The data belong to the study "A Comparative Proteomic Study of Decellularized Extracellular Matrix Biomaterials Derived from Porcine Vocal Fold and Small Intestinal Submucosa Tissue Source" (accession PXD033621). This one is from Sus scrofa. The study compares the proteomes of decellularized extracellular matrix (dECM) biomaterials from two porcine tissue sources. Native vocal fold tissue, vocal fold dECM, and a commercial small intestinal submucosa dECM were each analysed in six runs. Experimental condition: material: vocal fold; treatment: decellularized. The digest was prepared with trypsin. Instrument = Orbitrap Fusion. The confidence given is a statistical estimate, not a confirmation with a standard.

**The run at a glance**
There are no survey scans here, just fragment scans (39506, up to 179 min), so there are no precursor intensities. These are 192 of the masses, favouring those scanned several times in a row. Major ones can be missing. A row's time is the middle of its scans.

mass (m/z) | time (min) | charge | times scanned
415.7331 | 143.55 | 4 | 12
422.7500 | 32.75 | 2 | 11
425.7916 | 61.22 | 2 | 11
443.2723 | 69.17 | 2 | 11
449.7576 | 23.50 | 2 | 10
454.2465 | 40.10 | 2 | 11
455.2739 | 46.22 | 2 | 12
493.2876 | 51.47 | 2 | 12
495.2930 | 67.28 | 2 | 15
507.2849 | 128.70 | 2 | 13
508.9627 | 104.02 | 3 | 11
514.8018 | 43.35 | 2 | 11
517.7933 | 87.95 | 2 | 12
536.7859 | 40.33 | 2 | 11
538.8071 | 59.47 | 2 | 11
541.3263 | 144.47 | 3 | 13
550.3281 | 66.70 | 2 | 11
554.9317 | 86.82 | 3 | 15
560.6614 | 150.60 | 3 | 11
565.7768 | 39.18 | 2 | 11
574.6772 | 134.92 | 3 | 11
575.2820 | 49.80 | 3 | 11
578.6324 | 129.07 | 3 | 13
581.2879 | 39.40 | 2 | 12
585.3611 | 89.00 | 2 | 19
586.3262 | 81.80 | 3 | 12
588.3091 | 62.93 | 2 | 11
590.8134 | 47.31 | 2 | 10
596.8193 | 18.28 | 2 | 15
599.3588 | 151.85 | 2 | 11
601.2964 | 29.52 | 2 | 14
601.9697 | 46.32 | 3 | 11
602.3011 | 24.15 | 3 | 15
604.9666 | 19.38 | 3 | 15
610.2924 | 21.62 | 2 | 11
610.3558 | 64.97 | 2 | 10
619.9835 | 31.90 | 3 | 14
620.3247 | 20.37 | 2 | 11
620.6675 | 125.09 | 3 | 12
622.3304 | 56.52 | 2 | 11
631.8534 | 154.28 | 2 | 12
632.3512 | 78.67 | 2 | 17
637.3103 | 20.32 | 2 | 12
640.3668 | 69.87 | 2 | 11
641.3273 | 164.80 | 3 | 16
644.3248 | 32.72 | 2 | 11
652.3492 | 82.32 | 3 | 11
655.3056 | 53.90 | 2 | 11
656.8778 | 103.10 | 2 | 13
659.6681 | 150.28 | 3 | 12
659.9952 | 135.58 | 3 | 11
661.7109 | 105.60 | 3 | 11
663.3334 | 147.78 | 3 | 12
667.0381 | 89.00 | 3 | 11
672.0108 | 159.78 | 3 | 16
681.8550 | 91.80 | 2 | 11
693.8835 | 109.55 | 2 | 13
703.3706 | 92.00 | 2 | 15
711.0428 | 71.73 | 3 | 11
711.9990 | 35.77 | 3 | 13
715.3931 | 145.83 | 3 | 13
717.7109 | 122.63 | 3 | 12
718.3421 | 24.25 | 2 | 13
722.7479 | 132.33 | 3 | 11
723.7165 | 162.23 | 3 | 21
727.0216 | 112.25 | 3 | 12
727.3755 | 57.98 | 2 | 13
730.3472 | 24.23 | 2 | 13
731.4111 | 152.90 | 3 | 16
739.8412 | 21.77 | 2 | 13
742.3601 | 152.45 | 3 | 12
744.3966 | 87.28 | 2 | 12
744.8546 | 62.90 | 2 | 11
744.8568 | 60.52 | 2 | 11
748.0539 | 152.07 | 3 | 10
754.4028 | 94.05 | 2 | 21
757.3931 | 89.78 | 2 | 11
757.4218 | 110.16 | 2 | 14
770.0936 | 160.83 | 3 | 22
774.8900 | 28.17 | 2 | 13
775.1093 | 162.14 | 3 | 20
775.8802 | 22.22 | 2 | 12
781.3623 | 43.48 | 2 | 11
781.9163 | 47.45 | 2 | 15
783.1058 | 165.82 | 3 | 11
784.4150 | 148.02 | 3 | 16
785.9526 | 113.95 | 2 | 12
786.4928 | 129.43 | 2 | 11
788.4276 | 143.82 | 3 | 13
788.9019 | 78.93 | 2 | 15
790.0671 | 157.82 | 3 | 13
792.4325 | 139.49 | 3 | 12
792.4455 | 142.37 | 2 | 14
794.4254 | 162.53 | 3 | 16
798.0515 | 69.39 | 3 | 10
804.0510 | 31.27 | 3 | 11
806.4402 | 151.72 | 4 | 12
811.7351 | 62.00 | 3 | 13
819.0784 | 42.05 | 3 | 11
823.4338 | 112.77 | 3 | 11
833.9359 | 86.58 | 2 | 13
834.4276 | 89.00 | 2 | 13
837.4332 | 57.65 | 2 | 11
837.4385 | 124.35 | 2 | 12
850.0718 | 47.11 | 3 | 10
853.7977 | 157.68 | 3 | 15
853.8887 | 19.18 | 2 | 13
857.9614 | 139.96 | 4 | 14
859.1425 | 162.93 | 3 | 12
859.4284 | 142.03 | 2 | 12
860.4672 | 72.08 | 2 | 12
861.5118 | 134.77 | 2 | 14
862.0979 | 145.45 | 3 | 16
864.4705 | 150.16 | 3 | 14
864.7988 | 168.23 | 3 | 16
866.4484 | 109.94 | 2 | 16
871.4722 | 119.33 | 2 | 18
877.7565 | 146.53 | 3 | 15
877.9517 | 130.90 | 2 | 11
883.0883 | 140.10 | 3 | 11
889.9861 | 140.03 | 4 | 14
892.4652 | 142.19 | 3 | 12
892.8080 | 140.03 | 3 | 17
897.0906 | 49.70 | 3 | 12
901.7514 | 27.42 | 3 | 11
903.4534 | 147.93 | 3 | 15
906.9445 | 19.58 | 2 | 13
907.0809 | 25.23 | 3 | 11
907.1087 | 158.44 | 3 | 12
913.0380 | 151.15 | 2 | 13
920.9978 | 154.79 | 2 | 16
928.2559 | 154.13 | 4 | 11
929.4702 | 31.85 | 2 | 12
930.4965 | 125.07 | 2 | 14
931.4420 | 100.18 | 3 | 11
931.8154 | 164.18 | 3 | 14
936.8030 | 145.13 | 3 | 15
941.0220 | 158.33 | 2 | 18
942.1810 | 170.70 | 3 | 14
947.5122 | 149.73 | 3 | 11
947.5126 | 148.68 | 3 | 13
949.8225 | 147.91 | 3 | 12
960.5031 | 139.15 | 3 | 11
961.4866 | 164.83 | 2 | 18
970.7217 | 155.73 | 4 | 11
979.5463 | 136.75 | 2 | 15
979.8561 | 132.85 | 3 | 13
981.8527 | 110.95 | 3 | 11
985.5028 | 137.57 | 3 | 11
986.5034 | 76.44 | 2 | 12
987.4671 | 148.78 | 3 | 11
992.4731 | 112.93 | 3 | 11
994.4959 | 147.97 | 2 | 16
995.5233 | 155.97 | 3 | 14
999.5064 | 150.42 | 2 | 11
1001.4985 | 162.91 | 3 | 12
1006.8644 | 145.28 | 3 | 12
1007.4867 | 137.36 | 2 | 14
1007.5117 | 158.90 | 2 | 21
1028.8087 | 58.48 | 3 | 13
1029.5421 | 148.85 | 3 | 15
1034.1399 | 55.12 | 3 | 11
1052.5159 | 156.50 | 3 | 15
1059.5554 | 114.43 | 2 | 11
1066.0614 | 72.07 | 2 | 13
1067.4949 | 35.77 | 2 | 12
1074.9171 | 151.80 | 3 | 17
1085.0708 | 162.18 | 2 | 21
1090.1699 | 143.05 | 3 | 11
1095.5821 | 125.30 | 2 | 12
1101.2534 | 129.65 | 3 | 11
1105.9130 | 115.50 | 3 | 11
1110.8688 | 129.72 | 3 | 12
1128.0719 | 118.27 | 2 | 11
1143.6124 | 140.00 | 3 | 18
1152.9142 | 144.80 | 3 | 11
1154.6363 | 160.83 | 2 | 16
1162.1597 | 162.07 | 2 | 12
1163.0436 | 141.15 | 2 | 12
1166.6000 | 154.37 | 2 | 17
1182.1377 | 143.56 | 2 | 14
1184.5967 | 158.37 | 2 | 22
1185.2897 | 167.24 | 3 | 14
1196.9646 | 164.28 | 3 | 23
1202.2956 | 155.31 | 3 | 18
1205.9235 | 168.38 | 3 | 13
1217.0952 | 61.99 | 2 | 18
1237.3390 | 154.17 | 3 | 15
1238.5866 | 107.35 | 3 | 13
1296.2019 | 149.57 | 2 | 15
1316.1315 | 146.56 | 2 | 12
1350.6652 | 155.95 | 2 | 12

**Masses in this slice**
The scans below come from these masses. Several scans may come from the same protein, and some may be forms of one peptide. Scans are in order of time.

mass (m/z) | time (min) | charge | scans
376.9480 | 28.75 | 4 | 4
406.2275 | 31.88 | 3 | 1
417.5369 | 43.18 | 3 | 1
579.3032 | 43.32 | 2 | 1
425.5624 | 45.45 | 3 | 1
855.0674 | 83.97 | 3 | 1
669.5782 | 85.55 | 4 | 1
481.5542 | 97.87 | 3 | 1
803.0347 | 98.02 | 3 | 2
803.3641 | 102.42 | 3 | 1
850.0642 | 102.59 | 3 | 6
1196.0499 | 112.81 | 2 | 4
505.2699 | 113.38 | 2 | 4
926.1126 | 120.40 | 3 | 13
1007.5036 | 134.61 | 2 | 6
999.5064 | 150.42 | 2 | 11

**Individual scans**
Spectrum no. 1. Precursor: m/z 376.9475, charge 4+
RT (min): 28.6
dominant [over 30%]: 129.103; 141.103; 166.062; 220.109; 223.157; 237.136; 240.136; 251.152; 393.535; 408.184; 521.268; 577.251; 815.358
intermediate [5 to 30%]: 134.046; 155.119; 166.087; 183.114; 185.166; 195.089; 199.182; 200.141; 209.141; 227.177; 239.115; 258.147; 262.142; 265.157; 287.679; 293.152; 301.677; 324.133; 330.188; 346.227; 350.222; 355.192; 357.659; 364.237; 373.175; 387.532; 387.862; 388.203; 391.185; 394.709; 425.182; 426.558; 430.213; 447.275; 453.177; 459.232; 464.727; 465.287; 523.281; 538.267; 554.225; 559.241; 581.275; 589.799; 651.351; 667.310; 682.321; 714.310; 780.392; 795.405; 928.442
Peak annotations: 134.046 y1 +D; 262.142 y2 +K; 391.185 y3 +E; 577.251 y5 +GE; 714.310 y6 +H; 357.659 y6++; 815.358 y7 +T; 408.184 y7++; 928.442 y8 +I; 464.727 y8++; 521.268 y9++ +I; 589.799 y10++ +H; 393.535 y10+++; 426.558 y11+++ +V; 373.175 y3-H2O; 559.241 y5-H2O; 200.141 a2; 324.133 internal HGE; 350.222 internal LVH; 364.237 internal HII; 425.182 internal THGE; 453.177 internal HGEE; 465.287 internal HIIT
Sequences that fit:
  NLVHIITHGEEKD [0.99]

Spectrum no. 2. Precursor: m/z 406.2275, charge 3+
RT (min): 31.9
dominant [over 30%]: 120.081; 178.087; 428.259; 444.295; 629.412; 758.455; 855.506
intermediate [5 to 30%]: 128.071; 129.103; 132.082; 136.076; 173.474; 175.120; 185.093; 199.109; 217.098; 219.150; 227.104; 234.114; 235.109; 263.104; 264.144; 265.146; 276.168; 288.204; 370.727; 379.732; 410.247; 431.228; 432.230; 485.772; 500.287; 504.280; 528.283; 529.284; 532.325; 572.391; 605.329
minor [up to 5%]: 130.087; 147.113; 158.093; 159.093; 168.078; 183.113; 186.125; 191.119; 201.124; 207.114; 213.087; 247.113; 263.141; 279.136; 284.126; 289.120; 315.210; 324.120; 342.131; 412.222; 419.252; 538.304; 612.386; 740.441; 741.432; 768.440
Peak annotations: 175.120 y1 +R; 288.204 y2 +L; 444.295 y4 +GV; 572.391 y5 +K; 629.412 y6 +G; 315.210 y6++; 758.455 y7 +E; 379.732 y7++; 855.506 y8 +P; 428.259 y8++; 485.772 y9++ +D; 158.093 y1-NH3; 612.386 y6-NH3; 740.441 y7-H2O; 741.432 y7-NH3; 370.727 y7-H2O++; 419.252 y8-H2O++; 219.150 a2; 185.093 internal DP-CO; 186.125 internal GK; 199.109 internal PE-CO; 213.087 internal DP; 227.104 internal PE; 235.109 internal FD-CO; 263.104 internal FD; 284.126 internal PEG; 324.120 internal DPE-H2O; 342.131 internal DPE; 412.222 internal PEGK; 120.081 F immonium
Sequences that fit:
  VFDPEGKGVLR [0.99]

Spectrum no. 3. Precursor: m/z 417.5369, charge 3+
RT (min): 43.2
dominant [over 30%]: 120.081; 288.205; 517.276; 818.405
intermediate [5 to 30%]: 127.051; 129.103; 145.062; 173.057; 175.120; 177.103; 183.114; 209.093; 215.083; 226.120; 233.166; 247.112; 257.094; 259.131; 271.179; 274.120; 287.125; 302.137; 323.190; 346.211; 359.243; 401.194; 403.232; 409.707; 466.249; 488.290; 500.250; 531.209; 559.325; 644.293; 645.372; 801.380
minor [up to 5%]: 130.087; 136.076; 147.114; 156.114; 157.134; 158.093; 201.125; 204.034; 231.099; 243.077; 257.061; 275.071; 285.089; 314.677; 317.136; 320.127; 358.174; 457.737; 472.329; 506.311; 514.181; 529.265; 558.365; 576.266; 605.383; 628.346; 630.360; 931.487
Peak annotations: none made
Sequences that fit: no confident match

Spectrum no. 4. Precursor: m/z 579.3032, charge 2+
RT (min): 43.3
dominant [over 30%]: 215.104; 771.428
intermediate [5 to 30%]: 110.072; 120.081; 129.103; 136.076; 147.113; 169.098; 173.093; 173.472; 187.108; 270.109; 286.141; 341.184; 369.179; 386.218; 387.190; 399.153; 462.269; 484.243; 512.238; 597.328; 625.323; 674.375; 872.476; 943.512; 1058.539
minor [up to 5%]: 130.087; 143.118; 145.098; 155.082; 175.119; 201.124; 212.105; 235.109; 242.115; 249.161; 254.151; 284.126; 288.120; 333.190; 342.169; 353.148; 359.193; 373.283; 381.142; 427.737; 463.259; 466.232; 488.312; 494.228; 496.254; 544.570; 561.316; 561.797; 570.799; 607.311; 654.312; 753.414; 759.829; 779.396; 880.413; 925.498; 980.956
Peak annotations: 147.113 y1 +K; 373.283 y3 +LI; 488.312 y4 +D; 674.375 y6 +GE; 771.428 y7 +P; 386.218 y7++; 872.476 y8 +T; 943.512 y9 +A; 1058.539 y10 +D; 215.104 b2 +VD; 286.141 b3 +A; 387.190 b4 +T; 484.243 b5 +P; 129.103 y1-H2O; 130.087 y1-NH3; 753.414 y7-H2O; 427.737 y8-H2O++; 925.498 y9-H2O; 463.259 y9-H2O++; 369.179 b4-H2O; 466.232 b5-H2O; 880.413 b9-H2O; 187.108 a2; 359.193 a4; 570.799 precursor-NH3++; 145.098 internal AT-CO; 155.082 internal PG; 173.093 internal AT; 270.109 internal DAT-H2O; 284.126 internal PGE; 288.120 internal DAT; 399.153 internal PGED; 512.238 internal PGEDL; 625.323 internal PGEDLI
Sequences that fit:
  VDATPGEDLIK [0.99]

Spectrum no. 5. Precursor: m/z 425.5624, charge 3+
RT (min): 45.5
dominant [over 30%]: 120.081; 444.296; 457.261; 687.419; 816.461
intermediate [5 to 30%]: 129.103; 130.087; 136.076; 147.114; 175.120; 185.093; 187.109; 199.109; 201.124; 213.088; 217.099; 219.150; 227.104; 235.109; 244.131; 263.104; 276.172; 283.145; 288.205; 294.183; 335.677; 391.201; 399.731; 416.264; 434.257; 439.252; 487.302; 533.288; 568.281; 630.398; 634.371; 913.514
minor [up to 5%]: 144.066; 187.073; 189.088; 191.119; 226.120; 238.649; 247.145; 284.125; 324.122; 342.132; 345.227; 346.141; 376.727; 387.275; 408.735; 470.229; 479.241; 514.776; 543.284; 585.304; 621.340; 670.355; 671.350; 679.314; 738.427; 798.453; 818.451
Against scan 2, the neutral mass is about 58.00 Da heavier. Shared peaks include that scan's y1, y2 and y4. Moved by the same mass, divided by the ion's charge: that scan's y5 to 630.398, y6 to 687.419, y7 to 816.461, y7++ to 408.735, y8 to 913.514.
Peak annotations: 175.120 y1 +R; 288.205 y2 +L; 387.275 y3 +V; 444.296 y4 +G; 630.398 y5 +K[Carboxymethyl]; 687.419 y6 +G; 816.461 y7 +E; 408.735 y7++; 913.514 y8 +P; 457.261 y8++; 514.776 y9++ +D; 247.145 b2 +VF; 798.453 y7-H2O; 399.731 y7-H2O++; 219.150 a2; 185.093 internal DP-CO; 187.073 internal EG; 199.109 internal PE-CO; 213.088 internal DP; 227.104 internal PE; 235.109 internal FD-CO; 244.131 internal GK[Carboxymethyl]; 263.104 internal FD; 284.125 internal PEG; 324.122 internal DPE-H2O; 342.132 internal DPE; 470.229 internal PEGK[Carboxymethyl]; 120.081 F immonium
Sequences that fit:
  VFDPEGK[Carboxymethyl]GVLR [0.75]

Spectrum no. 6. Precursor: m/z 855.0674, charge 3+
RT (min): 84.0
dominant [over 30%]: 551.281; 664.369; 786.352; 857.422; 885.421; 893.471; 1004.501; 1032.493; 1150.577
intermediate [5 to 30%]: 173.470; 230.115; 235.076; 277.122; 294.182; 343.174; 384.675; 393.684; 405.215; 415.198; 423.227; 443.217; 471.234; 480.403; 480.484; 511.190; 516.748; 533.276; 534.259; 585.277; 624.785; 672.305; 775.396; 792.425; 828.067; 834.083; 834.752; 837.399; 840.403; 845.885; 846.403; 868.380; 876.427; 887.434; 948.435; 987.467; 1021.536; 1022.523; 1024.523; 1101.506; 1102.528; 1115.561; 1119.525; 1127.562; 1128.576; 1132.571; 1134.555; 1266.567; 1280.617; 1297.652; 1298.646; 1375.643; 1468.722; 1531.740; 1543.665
Peak annotations: 294.182 y2 +FK; 423.227 y3 +E; 551.281 y4 +Q; 664.369 y5 +I; 792.425 y6 +Q; 893.471 y7 +T; 1021.536 y8 +Q; 1150.577 y9 +E; 1297.652 y10 +F; 1531.740 y12 +SM[Oxidation]; 343.174 b3 +RAD; 471.234 b5 +GA; 585.277 b6 +N; 672.305 b7 +S; 786.352 b8 +N; 393.684 b8++; 885.421 b9 +V; 443.217 b9++; 1032.493 b10 +F; 516.748 b10++; 1119.525 b11 +S; 1266.567 b12 +M[Oxidation]; 405.215 y3-H2O; 533.276 y4-H2O; 534.259 y4-NH3; 775.396 y6-NH3; 1004.501 y8-NH3; 1132.571 y9-H2O; 1280.617 y10-NH3; 384.675 b8-H2O++; 1101.506 b11-H2O; 624.785 b12-H2O++; 857.422 a9; 230.115 internal QT; 235.076 internal SM[Oxidation]; 277.122 internal FE; 415.198 internal NSNV; 511.190 internal SM[Oxidation]FE; 1298.646 y10 M+1
Sequences that fit:
  RADGANSNVFSM[Oxidation]FEQTQIQEFK [0.99]

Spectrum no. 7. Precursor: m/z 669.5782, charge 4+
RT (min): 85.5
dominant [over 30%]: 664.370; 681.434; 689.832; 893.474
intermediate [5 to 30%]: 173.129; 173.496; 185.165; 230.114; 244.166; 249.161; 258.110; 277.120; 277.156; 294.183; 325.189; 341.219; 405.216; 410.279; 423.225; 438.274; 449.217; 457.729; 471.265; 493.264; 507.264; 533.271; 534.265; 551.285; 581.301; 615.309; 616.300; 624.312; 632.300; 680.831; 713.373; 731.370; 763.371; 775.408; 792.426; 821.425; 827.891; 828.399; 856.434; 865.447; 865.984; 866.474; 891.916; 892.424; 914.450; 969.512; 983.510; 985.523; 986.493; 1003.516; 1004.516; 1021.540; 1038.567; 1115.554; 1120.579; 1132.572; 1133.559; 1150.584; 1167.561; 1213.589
Relative to scan 6, this peptide measures about 112.10 Da heavier. The peaks in common include that scan's y2, y3, y4, y5, y6, y7, y8 and y9.
Peak annotations: 294.183 y2 +FK; 423.225 y3 +E; 551.285 y4 +Q; 664.370 y5 +I; 792.426 y6 +Q; 893.474 y7 +T; 1021.540 y8 +Q; 1150.584 y9 +E; 471.265 b4; 713.373 b7 +GAN; 914.450 b9 +SN; 457.729 b9++; 507.264 b10++ +V; 624.312 b12++ +FS; 689.832 b13++ +M; 763.371 b14++ +F; 827.891 b15++ +E; 891.916 b16++ +Q; 277.156 y2-NH3; 405.216 y3-H2O; 533.271 y4-H2O; 534.265 y4-NH3; 775.408 y6-NH3; 1003.516 y8-H2O; 1004.516 y8-NH3; 1132.572 y9-H2O; 1133.559 y9-NH3; 449.217 b9-NH3++; 615.309 b12-H2O++; 680.831 b13-H2O++; 230.114 internal QT; 258.110 internal EQ; 277.120 internal FE; 828.399 b15++ M+1; 892.424 b16++ M+1
Sequences that fit:
  KRADGANSNVFSMFEQTQIQEFK [0.99]

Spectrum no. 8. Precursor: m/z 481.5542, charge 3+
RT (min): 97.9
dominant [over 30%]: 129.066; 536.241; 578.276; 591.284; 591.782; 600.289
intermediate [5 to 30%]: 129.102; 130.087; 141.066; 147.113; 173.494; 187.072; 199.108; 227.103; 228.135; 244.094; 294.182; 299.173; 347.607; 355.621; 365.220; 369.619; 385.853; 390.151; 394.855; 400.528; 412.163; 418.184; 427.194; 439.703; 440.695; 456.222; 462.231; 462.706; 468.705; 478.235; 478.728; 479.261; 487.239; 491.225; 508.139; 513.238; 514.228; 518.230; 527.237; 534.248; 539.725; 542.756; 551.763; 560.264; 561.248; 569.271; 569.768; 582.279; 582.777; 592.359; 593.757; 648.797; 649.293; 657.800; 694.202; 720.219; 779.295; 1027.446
Peak annotations: 147.113 y1 +K; 294.182 y2 +F; 365.220 y3 +A; 479.261 y4 +N; 551.763 y9++; 600.289 y10++ +P; 400.528 y10+++; 657.800 y11++ +D; 129.066 b2 +GA; 244.094 b3 +D; 508.139 b5 +PE[Cation:Ca]; 129.102 y1-H2O; 130.087 y1-NH3; 462.231 y4-NH3; 542.756 y9-H2O++; 591.284 y10-H2O++; 591.782 y10-NH3++; 648.797 y11-H2O++; 649.293 y11-NH3++; 720.219 b7-H2O; 299.173 internal LNA
Sequences that fit:
  GADPEETILNAFK, carrying a calcium ion in place of two protons (+37.947 Da) at an undetermined site [0.90]

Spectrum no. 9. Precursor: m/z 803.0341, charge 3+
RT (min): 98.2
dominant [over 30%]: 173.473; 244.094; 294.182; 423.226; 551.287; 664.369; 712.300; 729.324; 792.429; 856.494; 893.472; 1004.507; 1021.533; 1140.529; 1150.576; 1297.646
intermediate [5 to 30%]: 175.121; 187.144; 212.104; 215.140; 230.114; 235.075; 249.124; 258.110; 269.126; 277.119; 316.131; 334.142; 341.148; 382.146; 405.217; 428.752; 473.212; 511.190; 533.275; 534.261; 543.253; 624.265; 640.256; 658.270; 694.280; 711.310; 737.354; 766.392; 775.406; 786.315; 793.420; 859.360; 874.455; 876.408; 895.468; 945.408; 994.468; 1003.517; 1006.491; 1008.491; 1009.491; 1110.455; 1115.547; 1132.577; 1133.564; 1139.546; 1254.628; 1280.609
Against scan 6, the neutral mass is about 156.10 Da lighter. Recurring here: scan 6's y3, y4, y5, y6, y7, y8, y9 and y10. Moved by the same mass: scan 6's b9 to 729.324 (b8 here), b12 to 1110.455 (b11 here).
Peak annotations: 294.182 y2 +FK; 423.226 y3 +E; 551.287 y4 +Q; 664.369 y5 +I; 792.429 y6 +Q; 893.472 y7 +T; 1021.533 y8 +Q; 1150.576 y9 +E; 1297.646 y10 +F; 244.094 b3 +ADG; 729.324 b8; 1110.455 b11 +FSM[Oxidation]; 405.217 y3-H2O; 533.275 y4-H2O; 534.261 y4-NH3; 775.406 y6-NH3; 1003.517 y8-H2O; 1004.507 y8-NH3; 1132.577 y9-H2O; 1280.609 y10-NH3; 711.310 b8-H2O; 859.360 b9-NH3; 945.408 b10-H2O; 212.104 internal QT-H2O; 230.114 internal QT; 235.075 internal SM[Oxidation]; 249.124 internal FE-CO; 258.110 internal EQ; 277.119 internal FE; 382.146 internal FSM[Oxidation]; 511.190 internal SM[Oxidation]FE
Sequences that fit:
  ADGANSNVFSM[Oxidation]FEQTQIQEFK [0.99]

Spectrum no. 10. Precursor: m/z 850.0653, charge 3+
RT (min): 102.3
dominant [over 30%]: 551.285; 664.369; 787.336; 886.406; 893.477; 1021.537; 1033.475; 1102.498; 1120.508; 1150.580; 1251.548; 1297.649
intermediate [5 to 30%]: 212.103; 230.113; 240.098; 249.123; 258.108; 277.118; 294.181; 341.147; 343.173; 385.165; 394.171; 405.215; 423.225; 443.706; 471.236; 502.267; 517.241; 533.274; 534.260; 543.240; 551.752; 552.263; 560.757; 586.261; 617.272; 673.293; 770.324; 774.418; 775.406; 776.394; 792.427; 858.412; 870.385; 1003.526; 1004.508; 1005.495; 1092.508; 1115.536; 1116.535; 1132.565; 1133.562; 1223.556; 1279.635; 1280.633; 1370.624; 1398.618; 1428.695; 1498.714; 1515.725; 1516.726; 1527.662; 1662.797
Relative to scan 6, the neutral mass is about 15.01 Da lighter. Recurring here: that scan's y3, y4, y5, y6, y7, y8, y9 and y10. Shifted by that mass: scan 6's b12 to 1251.548.
Peak annotations: 294.181 y2 +FK; 423.225 y3 +E; 551.285 y4 +Q; 664.369 y5 +I; 792.427 y6 +Q; 893.477 y7 +T; 1021.537 y8 +Q; 1150.580 y9 +E; 1297.649 y10 +F; 1428.695 y11 +M; 1515.725 y12 +S; 1662.797 y13 +F; 343.173 b3 +RAD; 471.236 b5 +GA; 586.261 b6 +N[Deamidated]; 673.293 b7 +S; 787.336 b8 +N; 394.171 b8++; 886.406 b9 +V; 443.706 b9++; 1033.475 b10 +F; 517.241 b10++; 1120.508 b11 +S; 560.757 b11++; 1251.548 b12 +M; 1398.618 b13 +F; 1527.662 b14 +E; 405.215 y3-H2O; 533.274 y4-H2O; 534.260 y4-NH3; 774.418 y6-H2O; 775.406 y6-NH3; 1003.526 y8-H2O; 1004.508 y8-NH3; 502.267 y8-H2O++; 1132.565 y9-H2O; 1133.562 y9-NH3; 1279.635 y10-H2O; 1280.633 y10-NH3; 385.165 b8-H2O++; 1102.498 b11-H2O; 551.752 b11-H2O++; 617.272 b12-H2O++; 858.412 a9; 1092.508 a11; 1223.556 a12; 1370.624 a13; 212.103 internal QT-H2O; 230.113 internal QT; 240.098 internal EQ-H2O; 249.123 internal FE-CO; 258.108 internal EQ; 277.118 internal FE; 1516.726 y12 M+1
Sequences that fit:
  RADGAN[Deamidated]SNVFSMFEQTQIQEFK [0.98]

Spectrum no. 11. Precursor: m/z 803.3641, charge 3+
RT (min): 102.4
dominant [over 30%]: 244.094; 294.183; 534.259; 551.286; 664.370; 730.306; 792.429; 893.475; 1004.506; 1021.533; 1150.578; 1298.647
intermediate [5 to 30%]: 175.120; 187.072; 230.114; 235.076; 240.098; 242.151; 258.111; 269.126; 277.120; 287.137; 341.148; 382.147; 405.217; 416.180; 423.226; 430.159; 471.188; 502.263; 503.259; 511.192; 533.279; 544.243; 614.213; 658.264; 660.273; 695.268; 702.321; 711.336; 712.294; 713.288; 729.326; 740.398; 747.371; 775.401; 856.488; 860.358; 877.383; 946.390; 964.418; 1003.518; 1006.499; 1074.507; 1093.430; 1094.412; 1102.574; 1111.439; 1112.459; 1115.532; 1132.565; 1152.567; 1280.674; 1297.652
Compared with scan 9, the neutral mass is about 0.99 Da heavier. The peaks in common include scan 9's y3, y4, y5, y6, y7, y8, y9 and y10. Moved by the same mass: that scan's b8 to 730.306, b11 to 1111.439.
Peak annotations: 294.183 y2 +FK; 423.226 y3 +E; 551.286 y4 +Q; 664.370 y5 +I; 792.429 y6 +Q; 893.475 y7 +T; 1021.533 y8 +Q; 1150.578 y9 +E; 1297.652 y10 +F; 187.072 b2 +AD; 244.094 b3 +G; 430.159 b5 +AN[Deamidated]; 730.306 b8 +SNV; 877.383 b9 +F; 1111.439 b11 +SM[Oxidation]; 405.217 y3-H2O; 533.279 y4-H2O; 534.259 y4-NH3; 775.401 y6-NH3; 1003.518 y8-H2O; 1004.506 y8-NH3; 502.263 y8-H2O++; 1132.565 y9-H2O; 614.213 b7-NH3; 712.294 b8-H2O; 946.390 b10-H2O; 1093.430 b11-H2O; 1094.412 b11-NH3; 230.114 internal QT; 235.076 internal SM[Oxidation]; 240.098 internal EQ-H2O; 242.151 internal QI; 258.111 internal EQ; 277.120 internal FE; 382.147 internal FSM[Oxidation]; 416.180 internal N[Deamidated]SNV; 511.192 internal SM[Oxidation]FE; 1298.647 y10 M+1
Sequences that fit:
  ADGAN[Deamidated]SNVFSM[Oxidation]FEQTQIQEFK [0.95]

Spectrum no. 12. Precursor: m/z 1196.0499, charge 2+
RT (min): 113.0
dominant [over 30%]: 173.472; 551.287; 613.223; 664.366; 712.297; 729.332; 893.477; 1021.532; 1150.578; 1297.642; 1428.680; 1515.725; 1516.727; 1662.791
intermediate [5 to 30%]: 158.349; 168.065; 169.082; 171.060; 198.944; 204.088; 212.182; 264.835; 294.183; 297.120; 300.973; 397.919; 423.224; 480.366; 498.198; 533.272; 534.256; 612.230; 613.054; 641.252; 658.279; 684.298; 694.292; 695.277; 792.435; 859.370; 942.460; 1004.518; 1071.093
Relative to scan 9, this peptide measures about 16.00 Da lighter. Shared peaks include that scan's y3, y4, y5, y6, y7, y8, y9 and y10.
Peak annotations: 294.183 y2 +FK; 423.224 y3 +E; 551.287 y4 +Q; 664.366 y5 +I; 792.435 y6 +Q; 893.477 y7 +T; 1021.532 y8 +Q; 1150.578 y9 +E; 1297.642 y10 +F; 1428.680 y11 +M; 1515.725 y12 +S; 1662.791 y13 +F; 533.272 y4-H2O; 534.256 y4-NH3; 1004.518 y8-NH3; 297.120 b4-H2O; 498.198 b6-H2O; 612.230 b7-H2O; 613.223 b7-NH3; 712.297 b8-NH3; 859.370 b9-NH3; 1516.727 y12 M+1
Sequences that fit:
  ADGANSNVFSMFEQTQIQEFK [0.99]

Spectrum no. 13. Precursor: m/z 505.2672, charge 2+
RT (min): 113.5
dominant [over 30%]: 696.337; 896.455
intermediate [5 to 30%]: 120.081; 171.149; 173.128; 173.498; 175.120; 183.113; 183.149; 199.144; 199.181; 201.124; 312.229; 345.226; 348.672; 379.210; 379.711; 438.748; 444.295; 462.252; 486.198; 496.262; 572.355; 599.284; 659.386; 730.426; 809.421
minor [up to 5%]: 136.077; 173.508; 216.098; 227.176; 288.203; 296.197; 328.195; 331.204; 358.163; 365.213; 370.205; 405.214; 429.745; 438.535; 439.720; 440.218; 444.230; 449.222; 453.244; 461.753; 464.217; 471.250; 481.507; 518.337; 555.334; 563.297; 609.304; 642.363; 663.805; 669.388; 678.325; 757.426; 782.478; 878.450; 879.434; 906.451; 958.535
Peak annotations: 175.120 y1 +R; 609.304 y5; 696.337 y6 +S; 348.672 y6++; 809.421 y7 +L; 405.214 y7++; 896.455 y8 +S; 201.124 b2 +IS; 678.325 y6-H2O; 878.450 y8-H2O; 879.434 y8-NH3; 440.218 y8-NH3++; 183.113 b2-H2O; 296.197 b3-H2O; 173.128 a2; 120.081 F immonium
Sequences that fit:
  ISLSFSSP[Oxidation]R [0.70]

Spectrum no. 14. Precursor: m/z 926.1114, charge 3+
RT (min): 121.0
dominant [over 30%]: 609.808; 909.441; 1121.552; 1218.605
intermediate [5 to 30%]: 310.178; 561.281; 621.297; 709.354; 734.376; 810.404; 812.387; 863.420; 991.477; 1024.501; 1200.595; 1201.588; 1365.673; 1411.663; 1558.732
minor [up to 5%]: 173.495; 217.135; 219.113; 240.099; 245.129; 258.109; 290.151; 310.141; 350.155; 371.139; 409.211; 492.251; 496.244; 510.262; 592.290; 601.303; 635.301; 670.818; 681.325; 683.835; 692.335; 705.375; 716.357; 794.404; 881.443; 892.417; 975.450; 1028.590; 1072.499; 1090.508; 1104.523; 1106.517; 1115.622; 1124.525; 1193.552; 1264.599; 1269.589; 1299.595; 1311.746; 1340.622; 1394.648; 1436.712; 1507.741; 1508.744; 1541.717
Peak annotations: 310.178 y2 +YK; 709.354 y6; 810.404 y7 +T; 1024.501 y9 +DV; 1121.552 y10 +P; 561.281 y10++; 1218.605 y11 +P; 609.808 y11++; 1365.673 y12 +F; 1436.712 y13 +A; 1507.741 y14 +A; 492.251 b4; 621.297 b5 +E; 734.376 b6 +I; 863.420 b7 +E; 991.477 b8 +Q; 496.244 b8++; 1269.589 b10 +MF; 635.301 b10++; 1340.622 b11 +A; 670.818 b11++; 1411.663 b12 +A; 1558.732 b13 +F; 692.335 y6-NH3; 1200.595 y11-H2O; 1201.588 y11-NH3; 1394.648 b12-NH3; 1541.717 b13-NH3; 975.450 b17-NH3++; 217.135 internal FP-CO; 219.113 internal FA; 240.099 internal EQ-H2O; 245.129 internal FP; 258.109 internal EQ; 290.151 internal FAA; 310.141 internal PPD; 350.155 internal MFA; 409.211 internal PPDV; 510.262 internal PPDVT; 1508.744 y14 M+1
Sequences that fit:
  FSKEEIEQMFAAFPPDVTGNLDYK [0.99]

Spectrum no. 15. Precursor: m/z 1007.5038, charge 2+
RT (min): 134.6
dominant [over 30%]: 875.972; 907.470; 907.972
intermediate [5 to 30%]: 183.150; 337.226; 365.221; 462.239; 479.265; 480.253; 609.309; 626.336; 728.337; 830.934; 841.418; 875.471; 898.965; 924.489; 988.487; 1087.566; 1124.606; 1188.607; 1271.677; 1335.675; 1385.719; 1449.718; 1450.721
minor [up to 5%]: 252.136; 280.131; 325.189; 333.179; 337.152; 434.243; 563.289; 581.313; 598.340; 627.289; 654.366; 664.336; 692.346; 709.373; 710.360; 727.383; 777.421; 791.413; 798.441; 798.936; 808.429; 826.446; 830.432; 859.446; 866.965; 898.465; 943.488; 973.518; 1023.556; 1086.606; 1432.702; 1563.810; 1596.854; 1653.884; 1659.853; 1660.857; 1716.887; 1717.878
Peak annotations: 333.179 y3 +GEK; 480.253 y4 +F; 627.289 y5 +M[Oxidation]; 728.337 y6 +T; 841.418 y7 +L; 988.487 y8 +F; 1087.566 y9 +V; 1188.607 y10 +T; 1335.675 y11 +F; 1449.718 y12 +N; 1659.853 y14 +PI; 830.432 y14++; 1716.887 y15 +G; 907.470 y16++ +P; 462.239 y4-H2O; 563.289 y5-CH4SO; 664.336 y6-CH4SO; 777.421 y7-CH4SO; 924.489 y8-CH4SO; 1023.556 y9-CH4SO; 1124.606 y10-CH4SO; 1271.677 y11-CH4SO; 1385.719 y12-CH4SO; 1432.702 y12-NH3; 875.471 y16-CH4SO++; 898.465 y16-H2O++; 898.965 y16-NH3++; 280.131 b3-H2O; 337.152 b4-H2O; 252.136 internal PGP; 325.189 internal PIN; 365.221 internal PGPI; 479.265 internal PGPIN; 626.336 internal PGPINF; 830.934 y14++ M+1; 875.972 y16-CH4SO++ M+1; 907.972 y16++ M+1; 1450.721 y12 M+1; 1660.857 y14 M+1; 1717.878 y15 M+1
Sequences that fit:
  EAPGPINFTVFLTM[Oxidation]FGEK [0.99]

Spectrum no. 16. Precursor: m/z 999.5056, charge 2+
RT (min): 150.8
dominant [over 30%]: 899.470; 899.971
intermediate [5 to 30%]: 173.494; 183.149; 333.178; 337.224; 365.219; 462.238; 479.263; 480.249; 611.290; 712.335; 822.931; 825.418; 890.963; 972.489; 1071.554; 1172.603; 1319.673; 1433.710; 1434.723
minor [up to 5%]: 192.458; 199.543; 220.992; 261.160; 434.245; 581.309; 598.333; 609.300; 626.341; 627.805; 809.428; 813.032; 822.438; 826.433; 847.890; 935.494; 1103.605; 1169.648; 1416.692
Compared with scan 15, the neutral mass is about 16.00 Da lighter. Recurring here: that scan's y3 and y4. Shifted by that mass: that scan's y5 to 611.290, y6 to 712.335, y7 to 825.418, y8 to 972.489, y9 to 1071.554.
Peak annotations: 333.178 y3 +GEK; 480.249 y4 +F; 611.290 y5 +M; 712.335 y6 +T; 825.418 y7 +L; 972.489 y8 +F; 1071.554 y9 +V; 1172.603 y10 +T; 1319.673 y11 +F; 1433.710 y12 +N; 822.438 y14++ +PI; 899.470 y16++ +PG; 462.238 y4-H2O; 1416.692 y12-NH3; 890.963 y16-NH3++; 261.160 internal FL; 365.219 internal PGPI; 479.263 internal PGPIN; 1434.723 y12 M+1
Sequences that fit:
  EAPGPINFTVFLTMFGEK [0.99]

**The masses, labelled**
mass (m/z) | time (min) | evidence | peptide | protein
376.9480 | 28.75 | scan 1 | NLVHIITHGEEKD | MYL2
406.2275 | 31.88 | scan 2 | VFDPEGKGVLR | MYL2
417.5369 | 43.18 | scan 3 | unassigned | -
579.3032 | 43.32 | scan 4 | VDATPGEDLIK | IF rod domain-containing protein (A0A8D1QZ19)
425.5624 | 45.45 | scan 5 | VFDPEGK[Carboxymethyl]GVLR (uncertain) | MYL2, if the peptide is right
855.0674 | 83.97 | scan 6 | RADGANSNVFSM[Oxidation]FEQTQIQEFK | MYL2
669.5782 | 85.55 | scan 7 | KRADGANSNVFSMFEQTQIQEFK | MYL2
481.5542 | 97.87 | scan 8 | GADPEETILNAFK with a calcium ion in place of two protons (+37.947 Da); the site is not settled | MYL2
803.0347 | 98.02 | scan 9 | ADGANSNVFSM[Oxidation]FEQTQIQEFK | MYL2
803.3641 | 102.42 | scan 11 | ADGAN[Deamidated]SNVFSM[Oxidation]FEQTQIQEFK | MYL2
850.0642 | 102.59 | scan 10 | RADGAN[Deamidated]SNVFSMFEQTQIQEFK | MYL2
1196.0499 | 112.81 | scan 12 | ADGANSNVFSMFEQTQIQEFK | MYL2
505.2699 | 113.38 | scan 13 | ISLSFSSP[Oxidation]R (uncertain) | IF rod domain-containing protein (A0A8D1QZ19), if the peptide is right
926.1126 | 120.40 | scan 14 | FSKEEIEQMFAAFPPDVTGNLDYK | MYL2
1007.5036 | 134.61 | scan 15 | EAPGPINFTVFLTM[Oxidation]FGEK | MYL2
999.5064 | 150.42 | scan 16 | EAPGPINFTVFLTMFGEK | MYL2

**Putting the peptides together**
- Scans 1, 2, 6, 7, 8, 9, 10, 11, 12, 14, 15 and 16: 8 peptides of MYL2 (MYL2, Q8MHY0). These scans cover residues 8-30, 72-89, 92-115 and 130-166 of its 166 residues. Scan 5 may belong here too.